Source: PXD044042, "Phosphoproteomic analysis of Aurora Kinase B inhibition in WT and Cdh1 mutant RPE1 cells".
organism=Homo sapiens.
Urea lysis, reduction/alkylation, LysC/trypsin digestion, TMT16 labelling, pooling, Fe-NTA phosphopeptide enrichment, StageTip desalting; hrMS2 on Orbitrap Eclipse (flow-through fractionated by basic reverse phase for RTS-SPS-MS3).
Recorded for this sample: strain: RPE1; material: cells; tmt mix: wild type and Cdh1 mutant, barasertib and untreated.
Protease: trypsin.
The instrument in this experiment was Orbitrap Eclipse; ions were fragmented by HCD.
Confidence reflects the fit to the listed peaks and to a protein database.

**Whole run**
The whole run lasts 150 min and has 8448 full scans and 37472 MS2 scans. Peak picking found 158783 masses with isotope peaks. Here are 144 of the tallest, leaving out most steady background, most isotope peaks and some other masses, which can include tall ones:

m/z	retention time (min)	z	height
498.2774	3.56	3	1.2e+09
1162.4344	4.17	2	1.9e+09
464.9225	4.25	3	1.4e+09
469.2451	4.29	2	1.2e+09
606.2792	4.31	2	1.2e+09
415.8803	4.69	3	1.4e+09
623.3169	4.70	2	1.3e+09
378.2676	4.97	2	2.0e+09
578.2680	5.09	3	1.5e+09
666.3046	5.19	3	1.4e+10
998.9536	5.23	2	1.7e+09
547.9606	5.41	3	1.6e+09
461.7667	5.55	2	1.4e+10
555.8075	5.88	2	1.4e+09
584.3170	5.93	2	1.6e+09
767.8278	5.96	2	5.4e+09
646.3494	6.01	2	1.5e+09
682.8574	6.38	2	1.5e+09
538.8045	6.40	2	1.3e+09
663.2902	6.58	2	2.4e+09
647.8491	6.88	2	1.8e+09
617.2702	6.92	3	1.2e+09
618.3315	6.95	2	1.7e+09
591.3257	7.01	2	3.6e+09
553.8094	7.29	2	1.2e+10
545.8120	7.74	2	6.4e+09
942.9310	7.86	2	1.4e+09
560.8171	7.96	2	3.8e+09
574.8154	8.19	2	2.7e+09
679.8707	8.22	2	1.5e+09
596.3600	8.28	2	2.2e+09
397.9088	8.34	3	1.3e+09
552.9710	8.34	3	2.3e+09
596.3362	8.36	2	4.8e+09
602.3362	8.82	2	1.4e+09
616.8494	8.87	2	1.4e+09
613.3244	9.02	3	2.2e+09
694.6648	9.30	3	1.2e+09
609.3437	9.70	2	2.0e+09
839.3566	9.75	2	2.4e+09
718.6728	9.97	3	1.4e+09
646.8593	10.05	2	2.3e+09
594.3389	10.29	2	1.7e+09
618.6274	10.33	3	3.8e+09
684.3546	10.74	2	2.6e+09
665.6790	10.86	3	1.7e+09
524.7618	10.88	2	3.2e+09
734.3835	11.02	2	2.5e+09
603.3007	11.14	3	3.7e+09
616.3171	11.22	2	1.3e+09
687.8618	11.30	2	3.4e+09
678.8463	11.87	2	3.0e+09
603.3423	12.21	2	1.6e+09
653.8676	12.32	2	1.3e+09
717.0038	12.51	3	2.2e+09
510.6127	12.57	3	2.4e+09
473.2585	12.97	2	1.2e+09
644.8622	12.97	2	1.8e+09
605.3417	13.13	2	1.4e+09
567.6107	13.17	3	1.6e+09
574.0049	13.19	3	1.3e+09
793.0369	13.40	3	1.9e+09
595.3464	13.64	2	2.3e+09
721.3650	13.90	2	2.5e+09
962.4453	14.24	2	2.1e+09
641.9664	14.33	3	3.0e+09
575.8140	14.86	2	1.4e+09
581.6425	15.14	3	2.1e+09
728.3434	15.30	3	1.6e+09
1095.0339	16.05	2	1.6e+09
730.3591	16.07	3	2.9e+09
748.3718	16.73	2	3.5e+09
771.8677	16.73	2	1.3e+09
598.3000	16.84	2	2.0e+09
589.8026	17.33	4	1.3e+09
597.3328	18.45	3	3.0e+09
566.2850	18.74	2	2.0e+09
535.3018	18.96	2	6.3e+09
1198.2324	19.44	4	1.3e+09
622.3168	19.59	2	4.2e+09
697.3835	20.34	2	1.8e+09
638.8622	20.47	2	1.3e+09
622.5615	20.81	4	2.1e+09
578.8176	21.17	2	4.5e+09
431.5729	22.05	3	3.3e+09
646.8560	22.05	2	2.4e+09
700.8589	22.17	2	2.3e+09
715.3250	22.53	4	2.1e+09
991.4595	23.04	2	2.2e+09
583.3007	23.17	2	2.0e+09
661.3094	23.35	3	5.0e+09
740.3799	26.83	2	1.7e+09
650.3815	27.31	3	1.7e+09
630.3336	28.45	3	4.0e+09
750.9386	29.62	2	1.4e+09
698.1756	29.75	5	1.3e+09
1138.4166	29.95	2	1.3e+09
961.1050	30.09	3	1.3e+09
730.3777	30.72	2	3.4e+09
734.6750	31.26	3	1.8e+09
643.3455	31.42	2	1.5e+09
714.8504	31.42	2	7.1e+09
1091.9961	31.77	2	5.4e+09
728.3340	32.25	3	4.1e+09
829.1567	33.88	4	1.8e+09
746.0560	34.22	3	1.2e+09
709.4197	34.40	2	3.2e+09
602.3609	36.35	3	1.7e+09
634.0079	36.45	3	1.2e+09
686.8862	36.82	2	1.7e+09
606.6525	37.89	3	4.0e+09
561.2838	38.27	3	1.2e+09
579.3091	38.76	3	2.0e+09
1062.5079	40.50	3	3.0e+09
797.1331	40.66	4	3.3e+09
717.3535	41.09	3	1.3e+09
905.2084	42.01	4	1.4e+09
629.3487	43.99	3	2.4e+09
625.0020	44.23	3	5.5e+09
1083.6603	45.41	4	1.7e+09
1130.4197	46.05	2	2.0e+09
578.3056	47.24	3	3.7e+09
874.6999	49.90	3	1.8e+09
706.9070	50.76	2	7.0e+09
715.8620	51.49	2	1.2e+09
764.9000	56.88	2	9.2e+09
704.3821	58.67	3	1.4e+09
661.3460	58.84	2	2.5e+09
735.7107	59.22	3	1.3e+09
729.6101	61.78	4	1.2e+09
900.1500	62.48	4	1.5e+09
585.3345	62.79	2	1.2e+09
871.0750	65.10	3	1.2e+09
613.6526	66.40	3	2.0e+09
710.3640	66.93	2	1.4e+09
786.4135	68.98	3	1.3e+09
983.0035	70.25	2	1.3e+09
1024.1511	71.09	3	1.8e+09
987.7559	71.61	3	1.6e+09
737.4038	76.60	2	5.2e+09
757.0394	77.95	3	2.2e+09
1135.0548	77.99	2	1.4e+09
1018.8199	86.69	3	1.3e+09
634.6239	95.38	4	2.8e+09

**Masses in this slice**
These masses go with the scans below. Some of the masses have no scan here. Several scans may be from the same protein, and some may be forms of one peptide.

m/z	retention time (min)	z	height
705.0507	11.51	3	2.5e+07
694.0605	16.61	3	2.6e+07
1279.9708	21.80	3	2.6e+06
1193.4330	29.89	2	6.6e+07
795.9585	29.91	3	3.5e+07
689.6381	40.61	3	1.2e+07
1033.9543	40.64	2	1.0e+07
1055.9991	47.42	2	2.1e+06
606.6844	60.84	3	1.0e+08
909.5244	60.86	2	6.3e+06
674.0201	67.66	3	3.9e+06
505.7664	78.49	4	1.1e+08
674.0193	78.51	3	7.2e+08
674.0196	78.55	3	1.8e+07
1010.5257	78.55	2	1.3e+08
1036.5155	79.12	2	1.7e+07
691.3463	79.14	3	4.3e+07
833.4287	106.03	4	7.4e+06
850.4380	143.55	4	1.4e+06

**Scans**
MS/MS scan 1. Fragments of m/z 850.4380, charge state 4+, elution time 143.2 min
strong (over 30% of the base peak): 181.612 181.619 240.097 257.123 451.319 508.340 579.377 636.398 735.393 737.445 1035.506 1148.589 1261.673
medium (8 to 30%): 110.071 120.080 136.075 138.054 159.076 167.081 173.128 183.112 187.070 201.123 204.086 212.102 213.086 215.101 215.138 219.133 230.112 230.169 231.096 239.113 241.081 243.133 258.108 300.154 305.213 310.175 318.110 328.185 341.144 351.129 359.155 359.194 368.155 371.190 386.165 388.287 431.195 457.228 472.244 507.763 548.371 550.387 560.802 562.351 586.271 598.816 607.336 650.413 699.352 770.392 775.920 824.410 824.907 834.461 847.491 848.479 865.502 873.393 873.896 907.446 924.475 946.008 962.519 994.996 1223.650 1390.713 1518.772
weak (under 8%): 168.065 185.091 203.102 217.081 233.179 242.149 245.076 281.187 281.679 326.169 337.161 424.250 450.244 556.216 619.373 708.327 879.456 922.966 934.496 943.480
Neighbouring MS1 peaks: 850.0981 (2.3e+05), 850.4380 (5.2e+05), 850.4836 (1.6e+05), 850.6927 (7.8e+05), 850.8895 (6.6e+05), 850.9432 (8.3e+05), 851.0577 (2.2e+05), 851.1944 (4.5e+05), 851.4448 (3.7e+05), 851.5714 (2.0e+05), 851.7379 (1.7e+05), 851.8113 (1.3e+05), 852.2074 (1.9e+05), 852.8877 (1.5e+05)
Best hit: [Acetyl]-ATIEEIAHQIIEQQMGEIVTEQQTGQK[TMTpro] [99%]
Peak labels: 110.071 is immonium H, 159.076 is internal-TG, 173.128 is internal-VT-CO, 183.112 is internal-VT-H2O, 187.070 is internal-GE, 201.123 is internal-VT, 203.102 is internal-TE-CO, 212.102 is internal-QT-H2O, 213.086 is internal-TE-H2O, 215.101 is b2, 215.138 is internal-TI, 230.112 is internal-QT, 231.096 is internal-TE, 240.097 is internal-EQ-H2O, 242.149 is internal-QI, 243.133 is internal-IE, 257.123 is internal-QQ, 258.108 is internal-EQ, 281.679 is y2-NH3^2, 300.154 is internal-GEI, 305.213 is tag ion, 310.175 is b3-H2O, 318.110 is internal-MGE, 328.185 is b3, 337.161 is internal-AHQ, 341.144 is internal-TEQ-H2O, 359.155 is internal-TEQ, 368.155 is internal-EQQ-H2O, 371.190 is internal-IEQ, 386.165 is internal-EQQ, 424.250 is y5-H2O^2, 431.195 is internal-MGEI, 450.244 is internal-IAHQ, 451.319 is y1, 457.228 is b4, 562.351 is y2-NH3, 579.377 is y2, 586.271 is b5, 619.373 is y3-NH3, 636.398 is y3, 699.352 is b6, 737.445 is y4, 770.392 is b7, 847.491 is y5-H2O, 848.479 is y5-NH3, 865.502 is y5, 879.456 is a8, 907.446 is b8, 1035.506 is b9, 1148.589 is b10, 1223.650 is y8, 1261.673 is b11, 1390.713 is b12, 1518.772 is b13

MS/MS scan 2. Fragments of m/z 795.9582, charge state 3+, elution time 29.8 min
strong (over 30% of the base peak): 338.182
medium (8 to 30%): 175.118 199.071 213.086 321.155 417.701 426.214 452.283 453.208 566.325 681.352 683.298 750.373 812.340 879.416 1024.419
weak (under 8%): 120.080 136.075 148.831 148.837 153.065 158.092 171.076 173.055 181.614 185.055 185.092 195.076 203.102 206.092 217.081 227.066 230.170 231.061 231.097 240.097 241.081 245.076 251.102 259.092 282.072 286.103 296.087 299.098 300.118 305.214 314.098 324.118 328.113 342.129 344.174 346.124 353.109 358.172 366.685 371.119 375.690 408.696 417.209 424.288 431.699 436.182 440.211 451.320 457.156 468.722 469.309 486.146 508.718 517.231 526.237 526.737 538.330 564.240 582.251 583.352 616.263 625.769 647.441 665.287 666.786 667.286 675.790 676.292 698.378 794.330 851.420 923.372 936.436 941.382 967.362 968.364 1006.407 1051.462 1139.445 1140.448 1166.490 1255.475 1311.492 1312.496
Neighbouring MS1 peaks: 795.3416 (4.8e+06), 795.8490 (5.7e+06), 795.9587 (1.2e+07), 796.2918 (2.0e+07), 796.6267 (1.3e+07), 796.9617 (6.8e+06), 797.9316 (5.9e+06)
Best hit: [TMTpro]-FNDS[Phospho]EGDDT[Phospho]EETEDYR [99%]
Peak labels: 120.080 is immonium F, 136.075 is immonium Y, 158.092 is y1-NH3, 173.055 is internal-GD, 175.118 is y1, 203.102 is internal-ET-CO, 213.086 is internal-ET-H2O, 217.081 is internal-ED-CO, 227.066 is internal-ED-H2O, 231.061 is internal-DD, 231.097 is internal-ET, 241.081 is internal-EE-H2O, 245.076 is internal-ED, 259.092 is internal-EE, 305.214 is tag ion, 321.155 is y2-NH3, 328.113 is internal-TED-H2O, 338.182 is y2, 346.124 is internal-TED, 424.288 is a1, 436.182 is y3-NH3, 452.283 is b1, 453.208 is y3, 538.330 is a2, 564.240 is y4-H2O, 566.325 is b2, 582.251 is y4, 665.287 is y5-H2O, 681.352 is b3, 683.298 is y5, 750.373 is b4-H3PO4, 794.330 is y6-H2O, 812.340 is y6, 879.416 is b5-H3PO4, 923.372 is y7-H2O, 936.436 is b6-H3PO4, 941.382 is y7, 1024.419 is y8-H3PO4, 1051.462 is b7-H3PO4, 1139.445 is y9-H3PO4, 1140.448 is y9-H3PO4 iso1, 1166.490 is b8-H3PO4, 1311.492 is y11-H3PO4

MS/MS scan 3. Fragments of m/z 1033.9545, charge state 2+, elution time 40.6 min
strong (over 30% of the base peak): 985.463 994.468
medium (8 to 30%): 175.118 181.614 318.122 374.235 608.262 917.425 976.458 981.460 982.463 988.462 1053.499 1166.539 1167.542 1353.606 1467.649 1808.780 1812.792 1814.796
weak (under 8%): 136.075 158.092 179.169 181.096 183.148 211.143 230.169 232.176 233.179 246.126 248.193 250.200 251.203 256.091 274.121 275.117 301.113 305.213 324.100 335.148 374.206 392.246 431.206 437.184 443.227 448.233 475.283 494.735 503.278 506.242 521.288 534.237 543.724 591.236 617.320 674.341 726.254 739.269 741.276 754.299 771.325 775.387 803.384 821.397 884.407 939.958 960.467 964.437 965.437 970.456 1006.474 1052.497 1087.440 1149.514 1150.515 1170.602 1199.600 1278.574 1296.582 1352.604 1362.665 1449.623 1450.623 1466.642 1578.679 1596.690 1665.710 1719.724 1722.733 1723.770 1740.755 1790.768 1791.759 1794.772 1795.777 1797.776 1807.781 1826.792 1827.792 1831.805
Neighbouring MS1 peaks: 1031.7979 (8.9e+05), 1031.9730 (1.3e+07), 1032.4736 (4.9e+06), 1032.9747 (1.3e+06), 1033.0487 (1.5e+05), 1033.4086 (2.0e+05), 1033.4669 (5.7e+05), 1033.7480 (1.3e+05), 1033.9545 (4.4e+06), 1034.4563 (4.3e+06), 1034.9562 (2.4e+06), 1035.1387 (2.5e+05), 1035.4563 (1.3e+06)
Best hit: [TMTpro]-S[Phospho]ENGENAPIYC[Carbamidomethyl]IC[Carbamidomethyl]R [99%]
Peak labels: 136.075 is immonium Y, 158.092 is y1-NH3, 175.118 is y1, 301.113 is internal-ENG, 305.213 is tag ion, 318.122 is y2-NH3, 335.148 is y2, 374.206 is internal-PIY, 431.206 is y3-NH3, 437.184 is internal-IYC[Carbamidomethyl], 448.233 is y3, 503.278 is b2-H3PO4, 534.237 is internal-PIYC[Carbamidomethyl], 591.236 is y4-NH3, 608.262 is y4, 617.320 is b3-H3PO4, 674.341 is b4-H3PO4, 754.299 is b4-H2O, 771.325 is y5, 803.384 is b5-H3PO4, 884.407 is y6, 917.425 is b6-H3PO4, 964.437 is y7-NH3, 981.460 is y7, 988.462 is b7-H3PO4, 1052.497 is y8, 1149.514 is y9-NH3, 1166.539 is y9, 1278.574 is b9-H2O, 1296.582 is b9, 1352.604 is y11, 1449.623 is y12-NH3, 1466.642 is y12

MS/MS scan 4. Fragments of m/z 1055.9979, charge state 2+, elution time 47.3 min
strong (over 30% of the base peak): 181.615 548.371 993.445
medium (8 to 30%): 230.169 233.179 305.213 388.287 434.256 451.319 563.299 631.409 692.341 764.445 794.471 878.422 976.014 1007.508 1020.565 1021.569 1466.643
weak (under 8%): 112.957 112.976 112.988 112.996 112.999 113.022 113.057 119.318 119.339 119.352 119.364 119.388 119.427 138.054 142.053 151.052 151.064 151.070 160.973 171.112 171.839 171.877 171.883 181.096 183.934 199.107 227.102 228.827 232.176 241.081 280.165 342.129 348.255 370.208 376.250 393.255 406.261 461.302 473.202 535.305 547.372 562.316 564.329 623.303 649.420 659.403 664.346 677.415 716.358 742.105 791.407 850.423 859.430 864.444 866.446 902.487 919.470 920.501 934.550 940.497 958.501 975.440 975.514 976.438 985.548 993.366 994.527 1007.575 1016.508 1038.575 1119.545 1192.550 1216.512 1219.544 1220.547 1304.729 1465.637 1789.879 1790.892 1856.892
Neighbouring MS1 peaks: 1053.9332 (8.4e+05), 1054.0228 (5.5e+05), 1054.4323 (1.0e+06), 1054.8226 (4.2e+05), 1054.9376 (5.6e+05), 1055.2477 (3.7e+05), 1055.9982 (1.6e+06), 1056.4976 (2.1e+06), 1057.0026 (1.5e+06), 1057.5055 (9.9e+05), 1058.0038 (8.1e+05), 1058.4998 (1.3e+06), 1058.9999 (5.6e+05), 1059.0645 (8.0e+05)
Best hit: [TMTpro]-EEEWDPEYT[Phospho]PK[TMTpro] [99%]
Peak labels: 199.107 is internal-PE-CO, 227.102 is internal-PE, 305.213 is tag ion, 342.129 is internal-DPE, 406.261 is a1, 434.256 is b1, 451.319 is y1, 535.305 is a2, 548.371 is y2, 563.299 is b2, 631.409 is y3-H3PO4, 664.346 is a3, 692.341 is b3, 794.471 is y4-H3PO4, 850.423 is a4, 878.422 is b4, 975.440 is b5-H2O, 993.445 is b5, 1020.565 is y6-H3PO4, 1021.569 is y6-H3PO4 iso1, 1219.544 is b7, 1465.637 is b9-H3PO4

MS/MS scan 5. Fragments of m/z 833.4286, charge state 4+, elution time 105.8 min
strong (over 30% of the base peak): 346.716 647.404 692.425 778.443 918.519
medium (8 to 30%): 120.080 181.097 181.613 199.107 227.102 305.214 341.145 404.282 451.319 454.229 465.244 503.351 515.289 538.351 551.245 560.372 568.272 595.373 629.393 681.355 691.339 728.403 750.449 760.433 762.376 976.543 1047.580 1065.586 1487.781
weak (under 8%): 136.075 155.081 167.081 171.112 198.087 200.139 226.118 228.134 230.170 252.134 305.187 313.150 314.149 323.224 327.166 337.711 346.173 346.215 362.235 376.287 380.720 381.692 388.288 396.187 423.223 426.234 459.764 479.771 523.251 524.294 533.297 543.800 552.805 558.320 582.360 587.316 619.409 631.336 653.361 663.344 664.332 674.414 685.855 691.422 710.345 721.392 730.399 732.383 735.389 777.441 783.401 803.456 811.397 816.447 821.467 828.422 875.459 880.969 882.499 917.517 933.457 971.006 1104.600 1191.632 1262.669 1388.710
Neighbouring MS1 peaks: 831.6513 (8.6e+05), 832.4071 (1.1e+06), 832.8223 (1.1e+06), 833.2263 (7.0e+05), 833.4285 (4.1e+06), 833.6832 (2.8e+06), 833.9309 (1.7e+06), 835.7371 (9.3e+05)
Best hit: [TMTpro]-VVGSMPTAGSAGS[Phospho]VPENLNLFPEPGSK[TMTpro] [95%]
Peak labels: 120.080 is immonium F, 155.081 is internal-PG, 171.112 is internal-PT-CO, 181.097 is internal-PT-H2O, 199.107 is internal-PT, 200.139 is internal-NL-CO, 227.102 is internal-PE, 228.134 is internal-NL, 305.214 is tag ion, 327.166 is internal-PTAG, 337.711 is y4-H2O^2, 341.145 is internal-PEN, 346.716 is y4^2, 376.287 is a1, 404.282 is b1, 451.319 is y1, 454.229 is internal-PENL, 459.764 is y6^2, 503.351 is b2, 524.294 is y7-H2O^2, 533.297 is y7^2, 538.351 is y2, 560.372 is b3, 568.272 is internal-PENLN, 595.373 is y3, 619.409 is a4, 629.393 is b4-H2O, 647.404 is b4, 674.414 is y4-H2O, 681.355 is internal-PENLNL, 692.425 is y4, 750.449 is a5, 778.443 is b5, 803.456 is y5-H2O, 821.467 is y5, 918.519 is y6, 976.543 is b7, 1047.580 is b8, 1065.586 is y7, 1104.600 is b9, 1191.632 is b10, 1262.669 is b11, 1388.710 is b13-H3PO4, 1487.781 is b14-H3PO4

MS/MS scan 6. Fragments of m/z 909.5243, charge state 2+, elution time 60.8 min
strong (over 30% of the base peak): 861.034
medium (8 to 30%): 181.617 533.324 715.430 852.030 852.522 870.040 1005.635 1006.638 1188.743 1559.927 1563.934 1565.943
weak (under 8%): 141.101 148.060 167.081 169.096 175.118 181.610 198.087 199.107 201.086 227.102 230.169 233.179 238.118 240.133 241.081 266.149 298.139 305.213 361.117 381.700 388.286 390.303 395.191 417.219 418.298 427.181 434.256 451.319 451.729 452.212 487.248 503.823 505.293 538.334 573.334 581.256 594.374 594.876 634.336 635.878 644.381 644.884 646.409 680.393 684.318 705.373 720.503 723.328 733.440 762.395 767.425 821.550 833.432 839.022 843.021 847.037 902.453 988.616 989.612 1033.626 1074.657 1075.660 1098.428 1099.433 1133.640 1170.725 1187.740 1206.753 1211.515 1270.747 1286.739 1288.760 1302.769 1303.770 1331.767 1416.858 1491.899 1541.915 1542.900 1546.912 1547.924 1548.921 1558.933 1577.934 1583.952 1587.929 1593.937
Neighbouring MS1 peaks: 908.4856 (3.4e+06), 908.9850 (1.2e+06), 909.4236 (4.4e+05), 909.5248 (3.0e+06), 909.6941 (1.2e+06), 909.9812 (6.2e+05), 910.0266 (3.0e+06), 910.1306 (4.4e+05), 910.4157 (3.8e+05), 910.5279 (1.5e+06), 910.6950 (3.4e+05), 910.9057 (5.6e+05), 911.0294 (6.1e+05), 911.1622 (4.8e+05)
Best hit: [TMTpro]-IDIS[Phospho]PSTLRK[TMTpro] [90%]
Peak labels: 305.213 is tag ion, 390.303 is a1, 418.298 is b1, 451.319 is y1, 533.324 is b2, 594.374 is y8-H3PO4^2, 646.409 is b3, 715.430 is b4-H3PO4, 720.503 is y3, 821.550 is y4, 988.616 is y6-NH3, 989.612 is y6-NH3 iso1, 1005.635 is y6, 1074.657 is y7-H3PO4, 1187.740 is y8-H3PO4, 1302.769 is y9-H3PO4

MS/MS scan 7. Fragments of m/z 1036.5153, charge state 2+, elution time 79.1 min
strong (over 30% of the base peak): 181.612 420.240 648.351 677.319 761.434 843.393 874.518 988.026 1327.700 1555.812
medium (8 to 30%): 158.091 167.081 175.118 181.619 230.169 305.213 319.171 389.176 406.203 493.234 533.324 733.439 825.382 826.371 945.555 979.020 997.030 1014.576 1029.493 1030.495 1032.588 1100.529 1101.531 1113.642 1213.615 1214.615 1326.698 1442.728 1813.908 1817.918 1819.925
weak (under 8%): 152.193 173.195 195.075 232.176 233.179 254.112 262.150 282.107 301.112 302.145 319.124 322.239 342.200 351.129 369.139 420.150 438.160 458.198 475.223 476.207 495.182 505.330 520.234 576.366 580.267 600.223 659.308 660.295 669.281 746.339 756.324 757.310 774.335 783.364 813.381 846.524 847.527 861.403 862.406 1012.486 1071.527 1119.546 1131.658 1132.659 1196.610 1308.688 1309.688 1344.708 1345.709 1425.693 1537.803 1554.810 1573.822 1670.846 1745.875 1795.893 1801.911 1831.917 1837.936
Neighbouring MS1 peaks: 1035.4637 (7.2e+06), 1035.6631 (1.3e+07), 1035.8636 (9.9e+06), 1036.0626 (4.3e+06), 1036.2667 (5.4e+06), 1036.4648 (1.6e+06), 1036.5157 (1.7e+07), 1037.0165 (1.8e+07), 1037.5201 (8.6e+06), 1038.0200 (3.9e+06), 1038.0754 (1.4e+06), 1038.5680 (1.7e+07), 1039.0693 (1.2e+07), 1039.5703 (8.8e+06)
Best hit: [TMTpro]-DLDLLASVPS[Phospho]PSSSGSR [99%]
Peak labels: 158.091 is y1-NH3, 175.118 is y1, 262.150 is y2, 302.145 is y3-NH3, 305.213 is tag ion, 319.124 is internal-SSSG, 319.171 is y3, 342.200 is internal-LDL, 389.176 is y4-NH3, 406.203 is y4, 420.240 is b1, 475.223 is y5-H2O, 476.207 is y5-NH3, 493.234 is y5, 505.330 is a2, 533.324 is b2, 580.267 is y6, 648.351 is b3, 659.308 is y7-H2O, 660.295 is y7-NH3, 677.319 is y7, 733.439 is a4, 746.339 is y8-H3PO4, 761.434 is b4, 843.393 is y9-H3PO4, 846.524 is a5, 847.527 is a5 iso1, 874.518 is b5, 945.555 is b6, 1014.576 is b7-H2O, 1029.493 is y11-H3PO4, 1032.588 is b7, 1100.529 is y12-H3PO4, 1113.642 is b8-H2O, 1131.658 is b8, 1132.659 is b8 iso1, 1213.615 is y13-H3PO4, 1326.698 is y14-H3PO4, 1554.810 is y16-H3PO4

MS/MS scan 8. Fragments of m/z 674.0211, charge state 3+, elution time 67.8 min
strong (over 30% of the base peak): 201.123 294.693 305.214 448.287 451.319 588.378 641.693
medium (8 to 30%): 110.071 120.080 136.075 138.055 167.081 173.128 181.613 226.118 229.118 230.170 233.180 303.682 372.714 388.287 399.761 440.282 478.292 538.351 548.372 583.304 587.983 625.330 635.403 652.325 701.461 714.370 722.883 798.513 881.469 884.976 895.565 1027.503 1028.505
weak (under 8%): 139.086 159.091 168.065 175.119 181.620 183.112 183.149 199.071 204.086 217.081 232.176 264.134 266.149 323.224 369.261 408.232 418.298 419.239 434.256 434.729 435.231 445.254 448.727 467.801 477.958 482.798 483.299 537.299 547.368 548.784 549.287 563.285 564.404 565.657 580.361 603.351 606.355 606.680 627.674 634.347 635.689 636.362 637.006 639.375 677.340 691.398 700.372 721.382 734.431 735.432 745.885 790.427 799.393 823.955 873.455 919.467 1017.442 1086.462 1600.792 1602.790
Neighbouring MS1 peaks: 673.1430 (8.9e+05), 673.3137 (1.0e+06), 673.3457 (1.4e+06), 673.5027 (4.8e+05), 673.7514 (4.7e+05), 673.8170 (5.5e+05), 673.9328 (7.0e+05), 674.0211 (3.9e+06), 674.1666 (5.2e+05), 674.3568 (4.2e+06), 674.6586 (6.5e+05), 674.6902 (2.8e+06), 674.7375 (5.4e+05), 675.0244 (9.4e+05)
Best hit: [TMTpro]-DLFDYS[Phospho]PPLHK[TMTpro] [99%]
Peak labels: 110.071 is immonium H, 120.080 is immonium F, 136.075 is immonium Y, 294.693 is y2^2, 305.214 is tag ion, 399.761 is y4^2, 445.254 is internal-PPLH, 448.287 is y5^2, 451.319 is y1, 482.798 is y6-H3PO4^2, 483.299 is y6-H3PO4^2 iso1, 588.378 is y2, 701.461 is y3, 798.513 is y4, 895.565 is y5, 1027.503 is b6-H3PO4, 1028.505 is b6-H3PO4 iso1

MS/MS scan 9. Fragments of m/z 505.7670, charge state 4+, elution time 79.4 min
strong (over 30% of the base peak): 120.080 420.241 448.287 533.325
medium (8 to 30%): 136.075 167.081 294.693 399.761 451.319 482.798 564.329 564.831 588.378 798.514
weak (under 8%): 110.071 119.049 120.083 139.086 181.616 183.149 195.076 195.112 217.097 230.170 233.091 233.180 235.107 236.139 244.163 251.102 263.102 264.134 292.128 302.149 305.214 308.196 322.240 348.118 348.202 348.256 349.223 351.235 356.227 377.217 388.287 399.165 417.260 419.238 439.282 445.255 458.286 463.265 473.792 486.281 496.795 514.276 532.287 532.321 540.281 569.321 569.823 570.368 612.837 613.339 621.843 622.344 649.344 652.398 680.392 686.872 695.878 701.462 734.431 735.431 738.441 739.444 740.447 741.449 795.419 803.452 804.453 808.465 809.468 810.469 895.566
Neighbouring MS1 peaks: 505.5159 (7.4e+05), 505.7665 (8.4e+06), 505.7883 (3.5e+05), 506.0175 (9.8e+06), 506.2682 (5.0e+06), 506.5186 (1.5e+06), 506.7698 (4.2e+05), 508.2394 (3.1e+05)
Same neutral mass as scan 8, in a different charge state, but 12 min later. The peaks in common include that scan's y1, y2, y2^2, y3, y4, y4^2, y5 and y5^2.
Best hit: [TMTpro]-DLFDYS[Phospho]PPLHK[TMTpro] [99%]
Peak labels: 110.071 is immonium H, 120.080 is immonium F, 136.075 is immonium Y, 195.112 is internal-PP, 235.107 is internal-FD-CO, 263.102 is internal-FD, 294.693 is y2^2, 305.214 is tag ion, 308.196 is internal-PPL, 348.202 is internal-PLH, 351.235 is y3^2, 399.761 is y4^2, 420.241 is b1, 445.255 is internal-PPLH, 448.287 is y5^2, 451.319 is y1, 482.798 is y6-H3PO4^2, 533.325 is b2, 564.329 is y7-H3PO4^2, 564.831 is y7-H3PO4^2 iso1, 570.368 is y2-H2O, 588.378 is y2, 621.843 is y8-H3PO4^2, 622.344 is y8-H3PO4^2 iso1, 652.398 is a3, 680.392 is b3, 701.462 is y3, 795.419 is b4, 798.514 is y4, 895.566 is y5

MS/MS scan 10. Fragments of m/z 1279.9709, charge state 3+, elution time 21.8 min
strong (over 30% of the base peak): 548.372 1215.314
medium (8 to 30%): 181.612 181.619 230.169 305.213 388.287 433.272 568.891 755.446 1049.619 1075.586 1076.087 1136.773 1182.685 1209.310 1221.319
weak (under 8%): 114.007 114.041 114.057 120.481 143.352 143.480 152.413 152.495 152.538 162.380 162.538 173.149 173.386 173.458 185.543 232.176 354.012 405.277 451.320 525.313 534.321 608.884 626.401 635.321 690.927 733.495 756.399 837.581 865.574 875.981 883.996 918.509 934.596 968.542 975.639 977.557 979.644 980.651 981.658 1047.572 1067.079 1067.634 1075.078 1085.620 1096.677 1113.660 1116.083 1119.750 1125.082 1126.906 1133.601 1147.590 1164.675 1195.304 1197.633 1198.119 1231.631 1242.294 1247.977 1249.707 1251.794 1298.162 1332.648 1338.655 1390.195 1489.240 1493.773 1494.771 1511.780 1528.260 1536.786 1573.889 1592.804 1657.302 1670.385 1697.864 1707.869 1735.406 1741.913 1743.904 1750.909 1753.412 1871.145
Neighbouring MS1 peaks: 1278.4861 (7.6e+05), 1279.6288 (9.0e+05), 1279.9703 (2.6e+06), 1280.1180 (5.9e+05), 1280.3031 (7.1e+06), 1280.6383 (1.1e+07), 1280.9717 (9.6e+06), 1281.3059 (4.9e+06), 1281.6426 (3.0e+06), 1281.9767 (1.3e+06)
Best hit: no reliable match

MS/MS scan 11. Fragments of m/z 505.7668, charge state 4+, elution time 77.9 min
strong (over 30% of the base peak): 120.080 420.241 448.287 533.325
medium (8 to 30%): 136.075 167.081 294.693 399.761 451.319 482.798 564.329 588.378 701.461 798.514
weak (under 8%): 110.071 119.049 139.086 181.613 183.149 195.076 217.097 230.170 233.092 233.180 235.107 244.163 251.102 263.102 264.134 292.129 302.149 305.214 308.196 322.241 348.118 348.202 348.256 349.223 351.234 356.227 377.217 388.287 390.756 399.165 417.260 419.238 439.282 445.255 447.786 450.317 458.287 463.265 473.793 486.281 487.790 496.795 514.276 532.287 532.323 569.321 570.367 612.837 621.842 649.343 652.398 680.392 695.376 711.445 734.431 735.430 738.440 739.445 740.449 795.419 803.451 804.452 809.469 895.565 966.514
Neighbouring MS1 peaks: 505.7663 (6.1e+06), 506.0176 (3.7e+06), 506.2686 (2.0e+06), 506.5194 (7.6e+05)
The same precursor as scan 9, but 2 min earlier. Recurring here: scan 9's y2, y2^2, y3, y3^2, y4, y4^2, y5 and y5^2.
Best hit: [TMTpro]-DLFDYS[Phospho]PPLHK[TMTpro] [99%]
Peak labels: 110.071 is immonium H, 120.080 is immonium F, 136.075 is immonium Y, 235.107 is internal-FD-CO, 263.102 is internal-FD, 294.693 is y2^2, 305.214 is tag ion, 308.196 is internal-PPL, 348.202 is internal-PLH, 351.234 is y3^2, 399.761 is y4^2, 420.241 is b1, 445.255 is internal-PPLH, 448.287 is y5^2, 451.319 is y1, 482.798 is y6-H3PO4^2, 533.325 is b2, 564.329 is y7-H3PO4^2, 570.367 is y2-H2O, 588.378 is y2, 621.842 is y8-H3PO4^2, 652.398 is a3, 680.392 is b3, 695.376 is y9-H3PO4^2, 701.461 is y3, 795.419 is b4, 798.514 is y4, 895.565 is y5

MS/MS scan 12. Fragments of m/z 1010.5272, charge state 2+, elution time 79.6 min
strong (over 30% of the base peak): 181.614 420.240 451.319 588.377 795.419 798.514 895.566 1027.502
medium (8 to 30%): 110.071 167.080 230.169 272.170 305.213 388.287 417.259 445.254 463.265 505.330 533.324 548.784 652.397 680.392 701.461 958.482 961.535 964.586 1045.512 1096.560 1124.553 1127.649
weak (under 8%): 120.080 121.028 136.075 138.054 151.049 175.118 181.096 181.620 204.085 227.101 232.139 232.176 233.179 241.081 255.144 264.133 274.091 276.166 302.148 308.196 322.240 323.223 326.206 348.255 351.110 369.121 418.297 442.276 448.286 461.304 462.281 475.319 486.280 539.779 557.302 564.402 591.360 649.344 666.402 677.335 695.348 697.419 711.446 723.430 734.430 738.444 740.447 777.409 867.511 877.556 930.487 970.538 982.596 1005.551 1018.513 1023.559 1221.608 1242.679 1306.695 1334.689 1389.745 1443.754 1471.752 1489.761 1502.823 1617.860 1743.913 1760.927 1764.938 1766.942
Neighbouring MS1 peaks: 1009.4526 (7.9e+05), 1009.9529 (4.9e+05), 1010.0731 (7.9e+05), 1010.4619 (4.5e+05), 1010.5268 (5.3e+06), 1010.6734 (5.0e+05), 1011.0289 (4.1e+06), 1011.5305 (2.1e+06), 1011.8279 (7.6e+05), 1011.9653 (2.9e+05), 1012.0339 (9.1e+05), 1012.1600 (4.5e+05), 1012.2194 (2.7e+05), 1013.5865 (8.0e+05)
Same neutral mass as scan 9, in a different charge state and at about the same time. Recurring here: that scan's b3, b4, y1, y2, y3, y4, y5 and y5^2.
Best hit: [TMTpro]-DLFDYS[Phospho]PPLHK[TMTpro] [99%]
Peak labels: 110.071 is immonium H, 120.080 is immonium F, 136.075 is immonium Y, 305.213 is tag ion, 308.196 is internal-PPL, 420.240 is b1, 445.254 is internal-PPLH, 448.286 is y5^2, 451.319 is y1, 505.330 is a2, 533.324 is b2, 588.377 is y2, 652.397 is a3, 680.392 is b3, 701.461 is y3, 777.409 is b4-H2O, 795.419 is b4, 798.514 is y4, 895.566 is y5, 930.487 is a5, 958.482 is b5, 961.535 is precursor-H3PO4^2, 964.586 is y6-H3PO4, 1027.502 is b6-H3PO4, 1124.553 is b7-H3PO4, 1127.649 is y7-H3PO4, 1221.608 is b8-H3PO4, 1242.679 is y8-H3PO4, 1334.689 is b9-H3PO4, 1389.745 is y9-H3PO4, 1471.752 is b10-H3PO4, 1502.823 is y10-H3PO4

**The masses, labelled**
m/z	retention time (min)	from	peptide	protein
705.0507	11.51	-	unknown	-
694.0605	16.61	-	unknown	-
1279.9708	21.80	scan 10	unknown	-
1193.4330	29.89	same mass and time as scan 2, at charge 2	[TMTpro]-FNDS[Phospho]EGDDT[Phospho]EETEDYR	BCLAF1
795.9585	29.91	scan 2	[TMTpro]-FNDS[Phospho]EGDDT[Phospho]EETEDYR	BCLAF1
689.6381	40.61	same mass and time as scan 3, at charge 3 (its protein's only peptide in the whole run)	[TMTpro]-S[Phospho]ENGENAPIYC[Carbamidomethyl]IC[Carbamidomethyl]R	CXXC1 (rests on one peptide)
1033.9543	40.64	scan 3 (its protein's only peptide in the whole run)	[TMTpro]-S[Phospho]ENGENAPIYC[Carbamidomethyl]IC[Carbamidomethyl]R	CXXC1 (rests on one peptide)
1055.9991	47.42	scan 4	[TMTpro]-EEEWDPEYT[Phospho]PK[TMTpro]	BCLAF1 (or a close relative)
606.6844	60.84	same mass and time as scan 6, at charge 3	[TMTpro]-IDIS[Phospho]PSTLRK[TMTpro]	BCLAF1
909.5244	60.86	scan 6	[TMTpro]-IDIS[Phospho]PSTLRK[TMTpro]	BCLAF1
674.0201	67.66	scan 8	[TMTpro]-DLFDYS[Phospho]PPLHK[TMTpro]	BCLAF1
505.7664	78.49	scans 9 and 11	[TMTpro]-DLFDYS[Phospho]PPLHK[TMTpro]	BCLAF1
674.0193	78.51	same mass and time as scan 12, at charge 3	[TMTpro]-DLFDYS[Phospho]PPLHK[TMTpro]	BCLAF1
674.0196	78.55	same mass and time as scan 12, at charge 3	[TMTpro]-DLFDYS[Phospho]PPLHK[TMTpro]	BCLAF1
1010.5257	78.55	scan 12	[TMTpro]-DLFDYS[Phospho]PPLHK[TMTpro]	BCLAF1
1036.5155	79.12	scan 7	[TMTpro]-DLDLLASVPS[Phospho]PSSSGSR	SMAP2
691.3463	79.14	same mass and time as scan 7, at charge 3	[TMTpro]-DLDLLASVPS[Phospho]PSSSGSR	SMAP2
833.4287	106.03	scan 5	[TMTpro]-VVGSMPTAGSAGS[Phospho]VPENLNLFPEPGSK[TMTpro]	SMAP2
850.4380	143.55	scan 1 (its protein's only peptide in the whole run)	[Acetyl]-ATIEEIAHQIIEQQMGEIVTEQQTGQK[TMTpro]	NR2C1 (rests on one peptide)

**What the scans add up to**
- Scans 2, 4, 6, 8, 9, 11 and 12: 4 peptides of Bcl-2-associated transcription factor 1 (BCLAF1, Q9NYF8). These scans cover residues 394-409, 507-517, 655-664 and 832-842 of its 920 residues. 1 of the peptides could also come from a close relative.
- Scans 5 and 7: 2 peptides of Stromal membrane-associated protein 2 (SMAP2, Q8WU79). These scans cover residues 210-226 and 228-254 of its 429 residues.